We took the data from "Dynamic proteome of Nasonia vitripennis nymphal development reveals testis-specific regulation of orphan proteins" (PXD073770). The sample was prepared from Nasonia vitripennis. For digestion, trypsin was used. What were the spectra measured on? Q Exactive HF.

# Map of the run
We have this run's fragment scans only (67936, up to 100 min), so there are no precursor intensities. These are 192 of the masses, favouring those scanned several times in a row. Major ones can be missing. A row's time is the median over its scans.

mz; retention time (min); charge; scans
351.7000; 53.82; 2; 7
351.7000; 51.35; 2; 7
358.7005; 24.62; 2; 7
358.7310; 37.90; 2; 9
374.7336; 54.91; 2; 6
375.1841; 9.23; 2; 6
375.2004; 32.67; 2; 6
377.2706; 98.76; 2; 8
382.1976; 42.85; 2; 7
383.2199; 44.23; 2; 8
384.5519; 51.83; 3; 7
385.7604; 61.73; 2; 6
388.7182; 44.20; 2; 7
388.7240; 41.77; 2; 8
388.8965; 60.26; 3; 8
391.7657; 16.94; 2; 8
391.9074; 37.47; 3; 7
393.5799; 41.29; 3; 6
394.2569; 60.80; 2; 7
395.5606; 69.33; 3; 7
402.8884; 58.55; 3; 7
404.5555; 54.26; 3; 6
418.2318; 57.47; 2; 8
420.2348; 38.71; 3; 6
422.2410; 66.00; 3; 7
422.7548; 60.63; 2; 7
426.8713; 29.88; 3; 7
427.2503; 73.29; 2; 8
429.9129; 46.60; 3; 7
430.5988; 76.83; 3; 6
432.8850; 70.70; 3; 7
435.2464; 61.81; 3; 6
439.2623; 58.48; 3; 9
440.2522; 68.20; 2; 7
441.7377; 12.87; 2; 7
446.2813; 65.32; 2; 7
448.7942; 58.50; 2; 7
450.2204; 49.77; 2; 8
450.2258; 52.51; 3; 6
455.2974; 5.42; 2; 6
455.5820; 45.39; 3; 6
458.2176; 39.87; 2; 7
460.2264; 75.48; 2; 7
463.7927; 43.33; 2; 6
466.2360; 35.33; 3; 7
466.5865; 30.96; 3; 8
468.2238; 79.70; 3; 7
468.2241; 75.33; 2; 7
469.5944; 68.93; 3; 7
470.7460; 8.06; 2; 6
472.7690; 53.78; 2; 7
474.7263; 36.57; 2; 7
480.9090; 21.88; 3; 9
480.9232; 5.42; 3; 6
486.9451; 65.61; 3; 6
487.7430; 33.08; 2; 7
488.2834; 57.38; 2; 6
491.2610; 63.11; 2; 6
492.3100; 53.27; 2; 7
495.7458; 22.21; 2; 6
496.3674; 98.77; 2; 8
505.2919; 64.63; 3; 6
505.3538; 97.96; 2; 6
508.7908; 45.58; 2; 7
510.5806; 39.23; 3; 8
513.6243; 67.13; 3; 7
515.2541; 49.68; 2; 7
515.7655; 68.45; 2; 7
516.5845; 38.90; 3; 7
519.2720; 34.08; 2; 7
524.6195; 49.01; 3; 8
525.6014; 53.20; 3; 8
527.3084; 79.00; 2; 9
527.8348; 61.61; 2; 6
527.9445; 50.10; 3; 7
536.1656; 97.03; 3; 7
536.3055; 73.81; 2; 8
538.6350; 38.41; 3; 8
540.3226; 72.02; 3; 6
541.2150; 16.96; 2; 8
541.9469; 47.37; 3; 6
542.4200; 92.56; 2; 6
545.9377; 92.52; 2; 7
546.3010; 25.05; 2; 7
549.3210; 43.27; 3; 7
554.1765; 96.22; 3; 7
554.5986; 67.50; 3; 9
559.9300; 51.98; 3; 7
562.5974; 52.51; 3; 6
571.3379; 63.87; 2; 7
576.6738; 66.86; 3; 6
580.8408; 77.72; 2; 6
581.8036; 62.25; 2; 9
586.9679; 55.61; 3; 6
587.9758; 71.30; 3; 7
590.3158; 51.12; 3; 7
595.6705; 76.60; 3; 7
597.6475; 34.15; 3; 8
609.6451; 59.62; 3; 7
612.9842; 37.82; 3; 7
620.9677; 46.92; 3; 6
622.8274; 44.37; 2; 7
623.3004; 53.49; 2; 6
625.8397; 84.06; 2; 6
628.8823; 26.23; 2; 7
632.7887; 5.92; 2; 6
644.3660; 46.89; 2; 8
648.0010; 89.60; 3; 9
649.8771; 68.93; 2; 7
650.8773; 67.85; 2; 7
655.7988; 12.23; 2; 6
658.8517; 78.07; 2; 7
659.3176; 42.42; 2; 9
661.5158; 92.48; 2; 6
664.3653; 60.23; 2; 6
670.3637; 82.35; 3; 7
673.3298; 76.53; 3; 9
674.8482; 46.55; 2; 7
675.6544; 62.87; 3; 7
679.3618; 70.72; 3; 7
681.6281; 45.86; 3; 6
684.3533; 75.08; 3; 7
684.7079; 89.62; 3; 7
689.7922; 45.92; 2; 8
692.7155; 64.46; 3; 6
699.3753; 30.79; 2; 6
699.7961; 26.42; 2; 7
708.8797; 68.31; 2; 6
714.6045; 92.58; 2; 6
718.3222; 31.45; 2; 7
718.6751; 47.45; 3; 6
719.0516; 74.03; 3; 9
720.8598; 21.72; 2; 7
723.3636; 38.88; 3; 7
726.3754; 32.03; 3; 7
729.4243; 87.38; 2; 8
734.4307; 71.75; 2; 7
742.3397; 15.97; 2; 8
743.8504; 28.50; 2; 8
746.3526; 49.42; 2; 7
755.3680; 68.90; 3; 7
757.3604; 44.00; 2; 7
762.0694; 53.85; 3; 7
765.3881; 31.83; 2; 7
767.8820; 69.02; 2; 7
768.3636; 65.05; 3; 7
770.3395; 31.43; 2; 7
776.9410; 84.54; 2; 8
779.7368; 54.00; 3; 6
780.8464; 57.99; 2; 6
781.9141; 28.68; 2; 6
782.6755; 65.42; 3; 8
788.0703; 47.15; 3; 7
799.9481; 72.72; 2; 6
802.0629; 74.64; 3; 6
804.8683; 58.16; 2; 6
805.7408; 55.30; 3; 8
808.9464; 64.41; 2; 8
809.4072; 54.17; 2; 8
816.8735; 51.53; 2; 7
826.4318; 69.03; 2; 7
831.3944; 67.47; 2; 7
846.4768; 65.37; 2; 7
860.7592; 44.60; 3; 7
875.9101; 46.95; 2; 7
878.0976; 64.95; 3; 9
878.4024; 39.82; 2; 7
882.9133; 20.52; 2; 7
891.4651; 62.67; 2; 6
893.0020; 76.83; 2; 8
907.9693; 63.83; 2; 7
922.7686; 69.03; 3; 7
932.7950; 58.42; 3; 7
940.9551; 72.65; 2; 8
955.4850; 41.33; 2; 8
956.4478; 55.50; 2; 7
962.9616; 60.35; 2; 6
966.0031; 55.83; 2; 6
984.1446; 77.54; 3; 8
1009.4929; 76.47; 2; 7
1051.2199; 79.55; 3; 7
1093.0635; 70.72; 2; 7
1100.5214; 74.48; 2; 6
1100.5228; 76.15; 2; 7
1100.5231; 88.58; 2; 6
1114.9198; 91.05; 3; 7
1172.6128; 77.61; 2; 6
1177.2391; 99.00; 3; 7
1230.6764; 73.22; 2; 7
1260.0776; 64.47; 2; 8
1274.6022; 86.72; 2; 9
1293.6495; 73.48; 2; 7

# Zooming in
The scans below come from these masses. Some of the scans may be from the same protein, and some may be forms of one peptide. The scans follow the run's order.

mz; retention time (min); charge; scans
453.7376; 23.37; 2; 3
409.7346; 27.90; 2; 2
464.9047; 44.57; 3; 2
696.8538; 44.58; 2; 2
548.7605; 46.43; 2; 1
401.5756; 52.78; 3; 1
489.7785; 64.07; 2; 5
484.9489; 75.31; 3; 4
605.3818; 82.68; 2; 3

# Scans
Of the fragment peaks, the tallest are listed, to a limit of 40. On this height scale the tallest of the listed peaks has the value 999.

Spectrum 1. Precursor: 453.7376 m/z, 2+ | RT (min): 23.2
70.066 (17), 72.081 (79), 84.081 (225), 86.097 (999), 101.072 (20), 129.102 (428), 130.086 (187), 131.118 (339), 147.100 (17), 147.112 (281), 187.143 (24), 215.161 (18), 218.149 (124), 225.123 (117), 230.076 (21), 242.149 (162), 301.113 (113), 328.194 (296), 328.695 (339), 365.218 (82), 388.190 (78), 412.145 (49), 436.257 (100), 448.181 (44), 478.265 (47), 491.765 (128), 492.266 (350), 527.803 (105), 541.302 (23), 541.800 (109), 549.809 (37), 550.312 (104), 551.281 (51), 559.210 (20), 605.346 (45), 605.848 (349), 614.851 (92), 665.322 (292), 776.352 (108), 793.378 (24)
Peak annotations: 84.081 -> imm. K-NH3 | 86.097 -> imm. L/I | 101.072 -> imm. Q | 129.102 -> y1-H2O | 130.086 -> y1-NH3 | 147.112 -> y1 | 218.149 -> y2 | 225.123 -> b2-NH3 | 230.076 -> internal ND | 242.149 -> b2 | 301.113 -> internal NDA | 328.194 -> a3 | 365.218 -> y3 | 388.190 -> y7-H2O(2+) | 436.257 -> y4 | 448.181 -> internal NDAF | 551.281 -> y5 | 665.322 -> y6 | 776.352 -> y7-NH3 | 793.378 -> y7
Candidates: {"LQNDAFAK": 0.99}

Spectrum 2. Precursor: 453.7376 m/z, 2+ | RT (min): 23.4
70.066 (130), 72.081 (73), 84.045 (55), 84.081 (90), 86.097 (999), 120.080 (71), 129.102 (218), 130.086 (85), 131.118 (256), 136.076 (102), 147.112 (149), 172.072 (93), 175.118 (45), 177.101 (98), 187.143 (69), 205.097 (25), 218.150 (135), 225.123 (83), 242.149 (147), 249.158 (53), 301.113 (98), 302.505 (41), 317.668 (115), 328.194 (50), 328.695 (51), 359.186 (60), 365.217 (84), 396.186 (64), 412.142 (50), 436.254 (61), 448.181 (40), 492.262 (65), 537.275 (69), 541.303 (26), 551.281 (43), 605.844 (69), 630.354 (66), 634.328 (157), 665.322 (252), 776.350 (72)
The same precursor as scan 1 and at about the same time. The peaks in common include scan 1's b2, y1, y2, y3, y4, y5 and y6.
Peak annotations: 84.045 -> imm. Q-NH3 | 84.081 -> imm. K-NH3 | 86.097 -> imm. L/I | 120.080 -> imm. F | 129.102 -> y1-H2O | 130.086 -> y1-NH3 | 147.112 -> y1 | 218.150 -> y2 | 225.123 -> b2-NH3 | 242.149 -> b2 | 301.113 -> internal NDA | 328.194 -> a3 | 365.217 -> y3 | 436.254 -> y4 | 448.181 -> internal NDAF | 551.281 -> y5 | 665.322 -> y6 | 776.350 -> y7-NH3
Candidates: {"LQNDAFAK": 0.99}

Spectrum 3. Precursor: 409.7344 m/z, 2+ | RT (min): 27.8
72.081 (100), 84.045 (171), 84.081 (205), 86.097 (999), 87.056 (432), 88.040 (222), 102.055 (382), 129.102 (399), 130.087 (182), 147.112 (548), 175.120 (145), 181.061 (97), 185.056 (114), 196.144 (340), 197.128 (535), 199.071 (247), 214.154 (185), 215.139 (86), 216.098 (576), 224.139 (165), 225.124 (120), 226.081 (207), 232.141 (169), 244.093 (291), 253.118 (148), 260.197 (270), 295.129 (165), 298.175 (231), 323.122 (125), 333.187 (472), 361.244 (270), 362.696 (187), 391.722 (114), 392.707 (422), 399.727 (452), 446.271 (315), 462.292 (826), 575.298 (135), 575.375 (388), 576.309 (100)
Peak annotations: 84.045 -> imm. E-H2O | 84.081 -> imm. K-NH3 | 86.097 -> imm. L/I | 87.056 -> a1 | 102.055 -> imm. E | 129.102 -> y1-H2O | 130.087 -> y1-NH3 | 147.112 -> y1 | 197.128 -> internal LT-H2O | 215.139 -> internal LT | 216.098 -> a2 | 226.081 -> b2-H2O | 244.093 -> b2 | 260.197 -> y2 | 361.244 -> y3 | 462.292 -> y4 | 575.375 -> y5
Candidates: {"NELTTLK": 0.99}

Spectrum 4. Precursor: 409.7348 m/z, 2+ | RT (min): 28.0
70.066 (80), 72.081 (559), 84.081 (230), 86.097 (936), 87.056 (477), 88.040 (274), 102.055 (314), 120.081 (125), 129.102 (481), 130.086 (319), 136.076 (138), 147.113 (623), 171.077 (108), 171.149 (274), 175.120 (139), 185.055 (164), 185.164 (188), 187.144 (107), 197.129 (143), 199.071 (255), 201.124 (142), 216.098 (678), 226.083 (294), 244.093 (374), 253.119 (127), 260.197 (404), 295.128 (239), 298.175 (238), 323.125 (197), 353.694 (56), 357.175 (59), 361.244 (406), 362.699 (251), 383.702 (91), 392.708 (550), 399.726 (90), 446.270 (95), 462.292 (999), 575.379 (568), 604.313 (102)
Same precursor as scan 3 and at about the same time. The peaks in common include that scan's b2, y1, y2, y3, y4 and y5.
Peak annotations: 84.081 -> imm. K-NH3 | 86.097 -> imm. L/I | 87.056 -> a1 | 102.055 -> imm. E | 129.102 -> y1-H2O | 130.086 -> y1-NH3 | 147.113 -> y1 | 216.098 -> a2 | 226.083 -> b2-H2O | 244.093 -> b2 | 260.197 -> y2 | 357.175 -> b3 | 361.244 -> y3 | 462.292 -> y4 | 575.379 -> y5
Candidates: {"NELTTLK": 0.99}

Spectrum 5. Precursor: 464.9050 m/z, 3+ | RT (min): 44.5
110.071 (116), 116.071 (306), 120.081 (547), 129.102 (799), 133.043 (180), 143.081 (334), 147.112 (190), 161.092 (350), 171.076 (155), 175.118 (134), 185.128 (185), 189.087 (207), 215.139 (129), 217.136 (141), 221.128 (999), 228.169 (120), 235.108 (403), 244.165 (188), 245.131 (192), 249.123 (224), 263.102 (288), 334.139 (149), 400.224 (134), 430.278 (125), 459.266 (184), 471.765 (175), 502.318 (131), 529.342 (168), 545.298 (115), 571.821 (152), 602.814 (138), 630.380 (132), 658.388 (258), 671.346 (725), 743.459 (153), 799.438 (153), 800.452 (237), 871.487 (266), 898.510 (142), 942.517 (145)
Peak annotations: 120.081 -> imm. F | 129.102 -> y1-H2O | 147.112 -> y1 | 161.092 -> a2 | 171.076 -> b2-H2O | 189.087 -> b2 | 244.165 -> y2 | 334.139 -> internal DFA | 471.765 -> y9(2+) | 545.298 -> y10(2+) | 602.814 -> y11(2+) | 800.452 -> y7 | 871.487 -> y8 | 942.517 -> y9
Candidates: {"STDFAADLEKAPK": 0.99}
Probably mixed in: TFIMVKPDGVQR, 3+, precursor 464.26. Ions: 175.118 -> y1 | 249.123 -> b2 | 459.266 -> y4 | 671.346 -> y6 | 799.438 -> y7 | 898.510 -> y8

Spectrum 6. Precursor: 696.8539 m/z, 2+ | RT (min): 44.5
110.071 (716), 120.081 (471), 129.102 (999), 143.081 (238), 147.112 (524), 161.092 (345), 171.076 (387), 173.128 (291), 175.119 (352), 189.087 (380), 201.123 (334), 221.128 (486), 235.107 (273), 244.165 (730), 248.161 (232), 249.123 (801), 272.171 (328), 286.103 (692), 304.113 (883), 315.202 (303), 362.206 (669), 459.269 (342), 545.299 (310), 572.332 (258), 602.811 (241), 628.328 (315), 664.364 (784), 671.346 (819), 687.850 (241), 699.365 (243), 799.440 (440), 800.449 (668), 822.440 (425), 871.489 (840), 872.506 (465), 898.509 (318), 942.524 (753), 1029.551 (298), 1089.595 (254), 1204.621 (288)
The same neutral mass as scan 5, in a different charge state and at about the same time. Recurring here: that scan's b2, y1, y2, y7, y8, y9, y10(2+) and y11(2+).
Peak annotations: 120.081 -> imm. F | 129.102 -> y1-H2O | 143.081 -> internal AA | 147.112 -> y1 | 161.092 -> a2 | 171.076 -> b2-H2O | 189.087 -> b2 | 244.165 -> y2 | 286.103 -> b3-H2O | 304.113 -> b3 | 315.202 -> y3 | 545.299 -> y10(2+) | 602.811 -> y11(2+) | 687.850 -> precursor-H2O(2+) | 800.449 -> y7 | 871.489 -> y8 | 942.524 -> y9 | 1089.595 -> y10 | 1204.621 -> y11
Candidates: {"STDFAADLEKAPK": 0.99}

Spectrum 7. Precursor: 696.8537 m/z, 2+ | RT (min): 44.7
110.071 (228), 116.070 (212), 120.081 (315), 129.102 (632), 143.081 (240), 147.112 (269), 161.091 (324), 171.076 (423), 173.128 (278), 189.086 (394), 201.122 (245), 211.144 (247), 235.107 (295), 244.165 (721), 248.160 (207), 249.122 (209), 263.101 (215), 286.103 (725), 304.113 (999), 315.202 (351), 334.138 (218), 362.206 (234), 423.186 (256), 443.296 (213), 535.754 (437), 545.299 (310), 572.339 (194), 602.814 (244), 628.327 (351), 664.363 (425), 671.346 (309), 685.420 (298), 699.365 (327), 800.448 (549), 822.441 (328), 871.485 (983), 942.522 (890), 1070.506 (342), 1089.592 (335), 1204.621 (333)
The same neutral mass as scan 5, in a different charge state and at about the same time. Recurring here: that scan's b2, y1, y2, y7, y8, y9, y10(2+) and y11(2+).
Peak annotations: 120.081 -> imm. F | 129.102 -> y1-H2O | 143.081 -> internal AA | 147.112 -> y1 | 161.091 -> a2 | 171.076 -> b2-H2O | 189.086 -> b2 | 235.107 -> internal DF-CO | 244.165 -> y2 | 263.101 -> internal DF | 286.103 -> b3-H2O | 304.113 -> b3 | 315.202 -> y3 | 334.138 -> internal DFA | 443.296 -> y4 | 545.299 -> y10(2+) | 572.339 -> y5 | 602.814 -> y11(2+) | 685.420 -> y6 | 800.448 -> y7 | 871.485 -> y8 | 942.522 -> y9 | 1089.592 -> y10 | 1204.621 -> y11
Candidates: {"STDFAADLEKAPK": 0.99}

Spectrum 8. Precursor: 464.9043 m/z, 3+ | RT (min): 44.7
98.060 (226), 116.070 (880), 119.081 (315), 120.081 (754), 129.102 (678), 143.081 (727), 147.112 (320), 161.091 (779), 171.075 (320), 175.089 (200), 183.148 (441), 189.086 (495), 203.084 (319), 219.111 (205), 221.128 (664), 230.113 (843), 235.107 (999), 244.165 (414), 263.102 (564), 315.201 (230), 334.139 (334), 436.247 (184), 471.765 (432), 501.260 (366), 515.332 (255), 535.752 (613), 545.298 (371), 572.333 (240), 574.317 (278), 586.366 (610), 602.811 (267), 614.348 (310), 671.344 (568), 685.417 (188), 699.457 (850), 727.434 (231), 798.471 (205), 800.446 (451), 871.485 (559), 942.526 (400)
The same neutral mass as scan 7, in a different charge state and at about the same time. The peaks in common include scan 7's y3, y5, y6, y7, y8, y9, y10(2+) and y11(2+).
Peak annotations: 120.081 -> imm. F | 129.102 -> y1-H2O | 147.112 -> y1 | 161.091 -> a2 | 171.075 -> b2-H2O | 189.086 -> b2 | 244.165 -> y2 | 315.201 -> y3 | 334.139 -> internal DFA | 436.247 -> y8(2+) | 471.765 -> y9(2+) | 545.298 -> y10(2+) | 572.333 -> y5 | 602.811 -> y11(2+) | 685.417 -> y6 | 800.446 -> y7 | 871.485 -> y8 | 942.526 -> y9
Candidates: {"STDFAADLEKAPK": 0.99}

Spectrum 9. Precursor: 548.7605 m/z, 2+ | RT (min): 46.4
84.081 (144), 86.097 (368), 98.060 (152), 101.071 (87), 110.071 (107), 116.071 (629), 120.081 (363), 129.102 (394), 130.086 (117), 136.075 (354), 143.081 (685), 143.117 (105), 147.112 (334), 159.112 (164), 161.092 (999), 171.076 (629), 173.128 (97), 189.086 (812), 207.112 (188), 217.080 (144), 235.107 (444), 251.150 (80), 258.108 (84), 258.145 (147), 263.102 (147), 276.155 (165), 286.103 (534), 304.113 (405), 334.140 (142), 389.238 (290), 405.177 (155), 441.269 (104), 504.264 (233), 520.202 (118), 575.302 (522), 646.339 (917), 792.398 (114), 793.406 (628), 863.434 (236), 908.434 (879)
Against scan 8, the neutral mass is about 296.18 Da lighter. Shared peaks include scan 8's b2 and y1. Moved by the same mass: that scan's y5 to 276.155 (y2 here), y6 to 389.238 (y3 here), y7 to 504.264 (y4 here), y8 to 575.302 (y5 here), y9 to 646.339 (y6 here).
Peak annotations: 84.081 -> imm. K-NH3 | 86.097 -> imm. L/I | 120.081 -> imm. F | 129.102 -> y1-H2O | 130.086 -> y1-NH3 | 143.081 -> internal AA | 147.112 -> y1 | 161.092 -> a2 | 171.076 -> b2-H2O | 189.086 -> b2 | 217.080 -> internal TD | 235.107 -> internal DF-CO | 258.108 -> internal AAD | 258.145 -> y2-H2O | 263.102 -> internal DF | 276.155 -> y2 | 286.103 -> b3-H2O | 304.113 -> b3 | 334.140 -> internal DFA | 389.238 -> y3 | 405.177 -> internal DFAA | 504.264 -> y4 | 575.302 -> y5 | 646.339 -> y6 | 793.406 -> y7 | 908.434 -> y8
Candidates: {"STDFAADLEK": 0.99}

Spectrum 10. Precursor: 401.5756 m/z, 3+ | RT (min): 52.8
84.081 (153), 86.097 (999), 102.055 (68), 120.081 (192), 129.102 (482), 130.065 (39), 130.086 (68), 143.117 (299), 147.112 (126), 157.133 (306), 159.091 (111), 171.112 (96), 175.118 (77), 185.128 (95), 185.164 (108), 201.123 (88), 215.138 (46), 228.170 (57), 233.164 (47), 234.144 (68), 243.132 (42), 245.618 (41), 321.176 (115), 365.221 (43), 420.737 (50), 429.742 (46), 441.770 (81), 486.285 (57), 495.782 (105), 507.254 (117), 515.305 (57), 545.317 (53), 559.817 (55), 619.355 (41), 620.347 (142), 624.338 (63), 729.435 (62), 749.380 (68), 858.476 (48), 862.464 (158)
Peak annotations: 84.081 -> imm. K-NH3 | 86.097 -> imm. L/I | 102.055 -> imm. E | 129.102 -> y1-H2O | 130.086 -> y1-NH3 | 147.112 -> y1 | 159.091 -> imm. W | 185.164 -> a2 | 215.138 -> internal IE-CO | 228.170 -> internal VK | 234.144 -> y2 | 243.132 -> internal IE | 245.618 -> y4-NH3(2+) | 321.176 -> y3 | 441.770 -> b7(2+) | 495.782 -> y8(2+) | 507.254 -> y4 | 545.317 -> y9(2+) | 749.380 -> y6 | 862.464 -> y7
Candidates: {"IVKIEIWSSK": 0.99}

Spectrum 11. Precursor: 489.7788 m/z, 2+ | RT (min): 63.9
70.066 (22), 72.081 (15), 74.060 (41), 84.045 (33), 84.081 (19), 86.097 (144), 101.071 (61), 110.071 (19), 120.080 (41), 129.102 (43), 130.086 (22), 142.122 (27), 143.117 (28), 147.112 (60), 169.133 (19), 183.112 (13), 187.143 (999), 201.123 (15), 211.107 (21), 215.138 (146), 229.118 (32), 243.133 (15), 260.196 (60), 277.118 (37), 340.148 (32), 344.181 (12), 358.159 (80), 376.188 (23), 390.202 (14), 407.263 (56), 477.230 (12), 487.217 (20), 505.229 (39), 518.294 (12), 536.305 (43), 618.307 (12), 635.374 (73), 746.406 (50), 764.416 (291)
Peak annotations: 72.081 -> imm. V | 74.060 -> a1 | 84.045 -> imm. E-H2O | 84.081 -> imm. K-NH3 | 86.097 -> imm. L/I | 120.080 -> imm. F | 129.102 -> y1-H2O | 130.086 -> y1-NH3 | 147.112 -> y1 | 187.143 -> a2 | 201.123 -> internal EV-CO | 211.107 -> internal EV-H2O | 215.138 -> b2 | 229.118 -> internal EV | 243.133 -> internal IE | 260.196 -> y2 | 277.118 -> internal EF | 340.148 -> internal EVE-H2O | 344.181 -> b3 | 358.159 -> internal EVE | 376.188 -> internal VEF | 390.202 -> internal EFL | 407.263 -> y3 | 505.229 -> internal EVEF | 518.294 -> y4-H2O | 536.305 -> y4 | 635.374 -> y5 | 746.406 -> y6-H2O | 764.416 -> y6
Candidates: {"TIEVEFLK": 0.99}

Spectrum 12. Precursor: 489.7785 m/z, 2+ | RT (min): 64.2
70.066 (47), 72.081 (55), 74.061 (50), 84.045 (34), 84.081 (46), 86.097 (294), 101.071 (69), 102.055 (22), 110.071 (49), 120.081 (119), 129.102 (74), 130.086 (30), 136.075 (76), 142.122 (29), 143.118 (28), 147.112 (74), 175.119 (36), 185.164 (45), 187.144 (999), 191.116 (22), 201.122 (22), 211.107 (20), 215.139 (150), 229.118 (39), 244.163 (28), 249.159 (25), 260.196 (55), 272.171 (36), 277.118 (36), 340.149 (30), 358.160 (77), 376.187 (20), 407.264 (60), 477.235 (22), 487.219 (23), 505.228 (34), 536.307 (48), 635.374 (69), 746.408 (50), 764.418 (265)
The same precursor as scan 11 and at about the same time. Shared peaks include that scan's b2, y1, y2, y3, y4, y5 and y6.
Peak annotations: 72.081 -> imm. V | 74.061 -> a1 | 84.045 -> imm. E-H2O | 84.081 -> imm. K-NH3 | 86.097 -> imm. L/I | 102.055 -> imm. E | 120.081 -> imm. F | 129.102 -> y1-H2O | 130.086 -> y1-NH3 | 147.112 -> y1 | 187.144 -> a2 | 201.122 -> internal EV-CO | 211.107 -> internal EV-H2O | 215.139 -> b2 | 229.118 -> internal EV | 260.196 -> y2 | 277.118 -> internal EF | 340.149 -> internal EVE-H2O | 358.160 -> internal EVE | 376.187 -> internal VEF | 407.264 -> y3 | 505.228 -> internal EVEF | 536.307 -> y4 | 635.374 -> y5 | 746.408 -> y6-H2O | 764.418 -> y6
Candidates: {"TIEVEFLK": 0.99}

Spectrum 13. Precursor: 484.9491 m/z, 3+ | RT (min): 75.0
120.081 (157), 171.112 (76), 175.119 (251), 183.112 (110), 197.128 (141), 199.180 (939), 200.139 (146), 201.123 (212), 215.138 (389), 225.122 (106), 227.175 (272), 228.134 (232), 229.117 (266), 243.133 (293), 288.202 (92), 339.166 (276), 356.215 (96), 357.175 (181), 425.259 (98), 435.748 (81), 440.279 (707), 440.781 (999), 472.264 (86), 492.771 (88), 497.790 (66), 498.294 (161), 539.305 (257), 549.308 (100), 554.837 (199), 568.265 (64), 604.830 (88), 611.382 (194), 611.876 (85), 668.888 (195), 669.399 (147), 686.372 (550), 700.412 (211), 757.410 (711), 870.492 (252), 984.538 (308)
Peak annotations: 120.081 -> imm. F | 175.119 -> y1 | 199.180 -> a2 | 200.139 -> internal LN-CO | 215.138 -> internal LE-CO | 225.122 -> internal LE-H2O | 227.175 -> b2 | 228.134 -> internal LN | 243.133 -> internal LE | 288.202 -> y2 | 339.166 -> internal ELN-H2O | 356.215 -> b3 | 357.175 -> internal ELN | 425.259 -> y3 | 435.748 -> y7(2+) | 492.771 -> y8(2+) | 539.305 -> y4 | 549.308 -> y9(2+) | 604.830 -> y10-H2O(2+) | 686.372 -> y5 | 757.410 -> y6 | 870.492 -> y7 | 984.538 -> y8
Candidates: {"LLELNLAFNHLR": 0.99}

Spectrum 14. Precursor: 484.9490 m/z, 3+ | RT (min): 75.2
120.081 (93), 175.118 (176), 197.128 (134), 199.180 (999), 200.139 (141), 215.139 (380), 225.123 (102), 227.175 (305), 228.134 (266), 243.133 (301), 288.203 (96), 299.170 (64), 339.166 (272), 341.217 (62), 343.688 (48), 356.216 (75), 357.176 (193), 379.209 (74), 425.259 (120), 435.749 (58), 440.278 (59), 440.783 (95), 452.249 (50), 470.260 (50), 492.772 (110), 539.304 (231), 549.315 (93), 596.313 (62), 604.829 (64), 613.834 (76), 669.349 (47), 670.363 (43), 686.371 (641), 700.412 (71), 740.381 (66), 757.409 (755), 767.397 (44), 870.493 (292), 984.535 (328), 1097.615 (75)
The same precursor as scan 13 and at about the same time. Shared peaks include scan 13's y4, y5, y6, y7, y7(2+), y8, y8(2+) and y9(2+).
Peak annotations: 120.081 -> imm. F | 175.118 -> y1 | 199.180 -> a2 | 200.139 -> internal LN-CO | 215.139 -> internal LE-CO | 225.123 -> internal LE-H2O | 227.175 -> b2 | 228.134 -> internal LN | 243.133 -> internal LE | 288.203 -> y2 | 299.170 -> internal NLA | 339.166 -> internal ELN-H2O | 341.217 -> internal LNL | 343.688 -> y5(2+) | 356.216 -> b3 | 357.176 -> internal ELN | 379.209 -> y6(2+) | 425.259 -> y3 | 435.749 -> y7(2+) | 470.260 -> internal LELN | 492.772 -> y8(2+) | 539.304 -> y4 | 549.315 -> y9(2+) | 604.829 -> y10-H2O(2+) | 613.834 -> y10(2+) | 669.349 -> y5-NH3 | 686.371 -> y5 | 740.381 -> y6-NH3 | 757.409 -> y6 | 870.493 -> y7 | 984.535 -> y8 | 1097.615 -> y9
Candidates: {"LLELNLAFNHLR": 0.99}

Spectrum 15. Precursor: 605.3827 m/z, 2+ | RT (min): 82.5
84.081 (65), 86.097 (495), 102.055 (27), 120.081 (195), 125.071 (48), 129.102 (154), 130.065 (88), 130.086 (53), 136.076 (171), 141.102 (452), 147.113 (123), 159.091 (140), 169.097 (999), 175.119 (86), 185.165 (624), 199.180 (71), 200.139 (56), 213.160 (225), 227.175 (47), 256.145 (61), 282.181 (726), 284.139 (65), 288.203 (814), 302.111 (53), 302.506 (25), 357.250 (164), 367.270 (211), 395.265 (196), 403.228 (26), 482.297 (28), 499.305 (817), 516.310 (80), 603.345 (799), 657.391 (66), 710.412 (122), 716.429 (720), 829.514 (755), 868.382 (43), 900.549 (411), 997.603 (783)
Peak annotations: 86.097 -> imm. L/I | 141.102 -> internal PA-CO | 169.097 -> internal PA | 175.119 -> y1 | 185.165 -> a2 | 199.180 -> internal LI-CO | 213.160 -> b2 | 227.175 -> internal LI | 282.181 -> internal PAL | 288.203 -> y2 | 395.265 -> internal PALI | 403.228 -> y3 | 482.297 -> internal PALIS | 499.305 -> y9(2+) | 516.310 -> y4 | 603.345 -> y5 | 716.429 -> y6 | 829.514 -> y7 | 900.549 -> y8 | 997.603 -> y9
Candidates: {"LVPALISLDLR": 0.99}

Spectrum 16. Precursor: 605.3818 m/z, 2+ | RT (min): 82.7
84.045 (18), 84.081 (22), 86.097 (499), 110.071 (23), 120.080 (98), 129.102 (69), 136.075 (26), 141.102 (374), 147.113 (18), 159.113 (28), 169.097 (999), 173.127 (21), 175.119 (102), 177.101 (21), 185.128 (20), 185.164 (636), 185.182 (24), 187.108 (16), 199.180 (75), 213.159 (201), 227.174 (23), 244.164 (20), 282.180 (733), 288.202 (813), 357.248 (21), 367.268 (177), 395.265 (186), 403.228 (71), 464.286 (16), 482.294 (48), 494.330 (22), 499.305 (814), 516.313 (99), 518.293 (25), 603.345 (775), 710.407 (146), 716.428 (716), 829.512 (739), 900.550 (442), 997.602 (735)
Same precursor as scan 15 and at about the same time. Shared peaks include that scan's y3, y4, y5, y6, y7, y8, y9 and y9(2+).
Peak annotations: 86.097 -> imm. L/I | 141.102 -> internal PA-CO | 169.097 -> internal PA | 175.119 -> y1 | 185.128 -> internal AL | 185.164 -> a2 | 199.180 -> internal LI-CO | 213.159 -> b2 | 227.174 -> internal LI | 282.180 -> internal PAL | 288.202 -> y2 | 395.265 -> internal PALI | 403.228 -> y3 | 482.294 -> internal PALIS | 494.330 -> b5 | 499.305 -> y9(2+) | 516.313 -> y4 | 603.345 -> y5 | 716.428 -> y6 | 829.512 -> y7 | 900.550 -> y8 | 997.602 -> y9
Candidates: {"LVPALISLDLR": 0.99}

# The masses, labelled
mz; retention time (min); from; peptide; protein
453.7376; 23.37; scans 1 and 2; LQNDAFAK; Uncharacterized protein (A0A7M7GDR0)
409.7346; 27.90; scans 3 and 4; NELTTLK; Uncharacterized protein (A0A7M7GDR0)
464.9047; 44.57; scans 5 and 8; STDFAADLEKAPK; Uncharacterized protein (A0A7M7GDR0)
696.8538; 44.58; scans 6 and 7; STDFAADLEKAPK; Uncharacterized protein (A0A7M7GDR0)
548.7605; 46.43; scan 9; STDFAADLEK; Uncharacterized protein (A0A7M7GDR0)
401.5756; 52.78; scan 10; IVKIEIWSSK; Uncharacterized protein (A0A7M7GDR0)
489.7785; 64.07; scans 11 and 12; TIEVEFLK; Uncharacterized protein (A0A7M7GDR0)
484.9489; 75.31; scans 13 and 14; LLELNLAFNHLR; Uncharacterized protein (A0A7M7GDR0)
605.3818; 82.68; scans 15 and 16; LVPALISLDLR; Uncharacterized protein (A0A7M7GDR0)

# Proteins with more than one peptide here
- Scans 1, 2, 3, 4, 5, 6, 7, 8, 9, 10, 11, 12, 13, 14, 15 and 16: 8 peptides of Uncharacterized protein (100679541, A0A7M7GDR0). These scans cover residues 52-64, 80-87, 92-101, 124-130 and 140-170 of its 300 residues.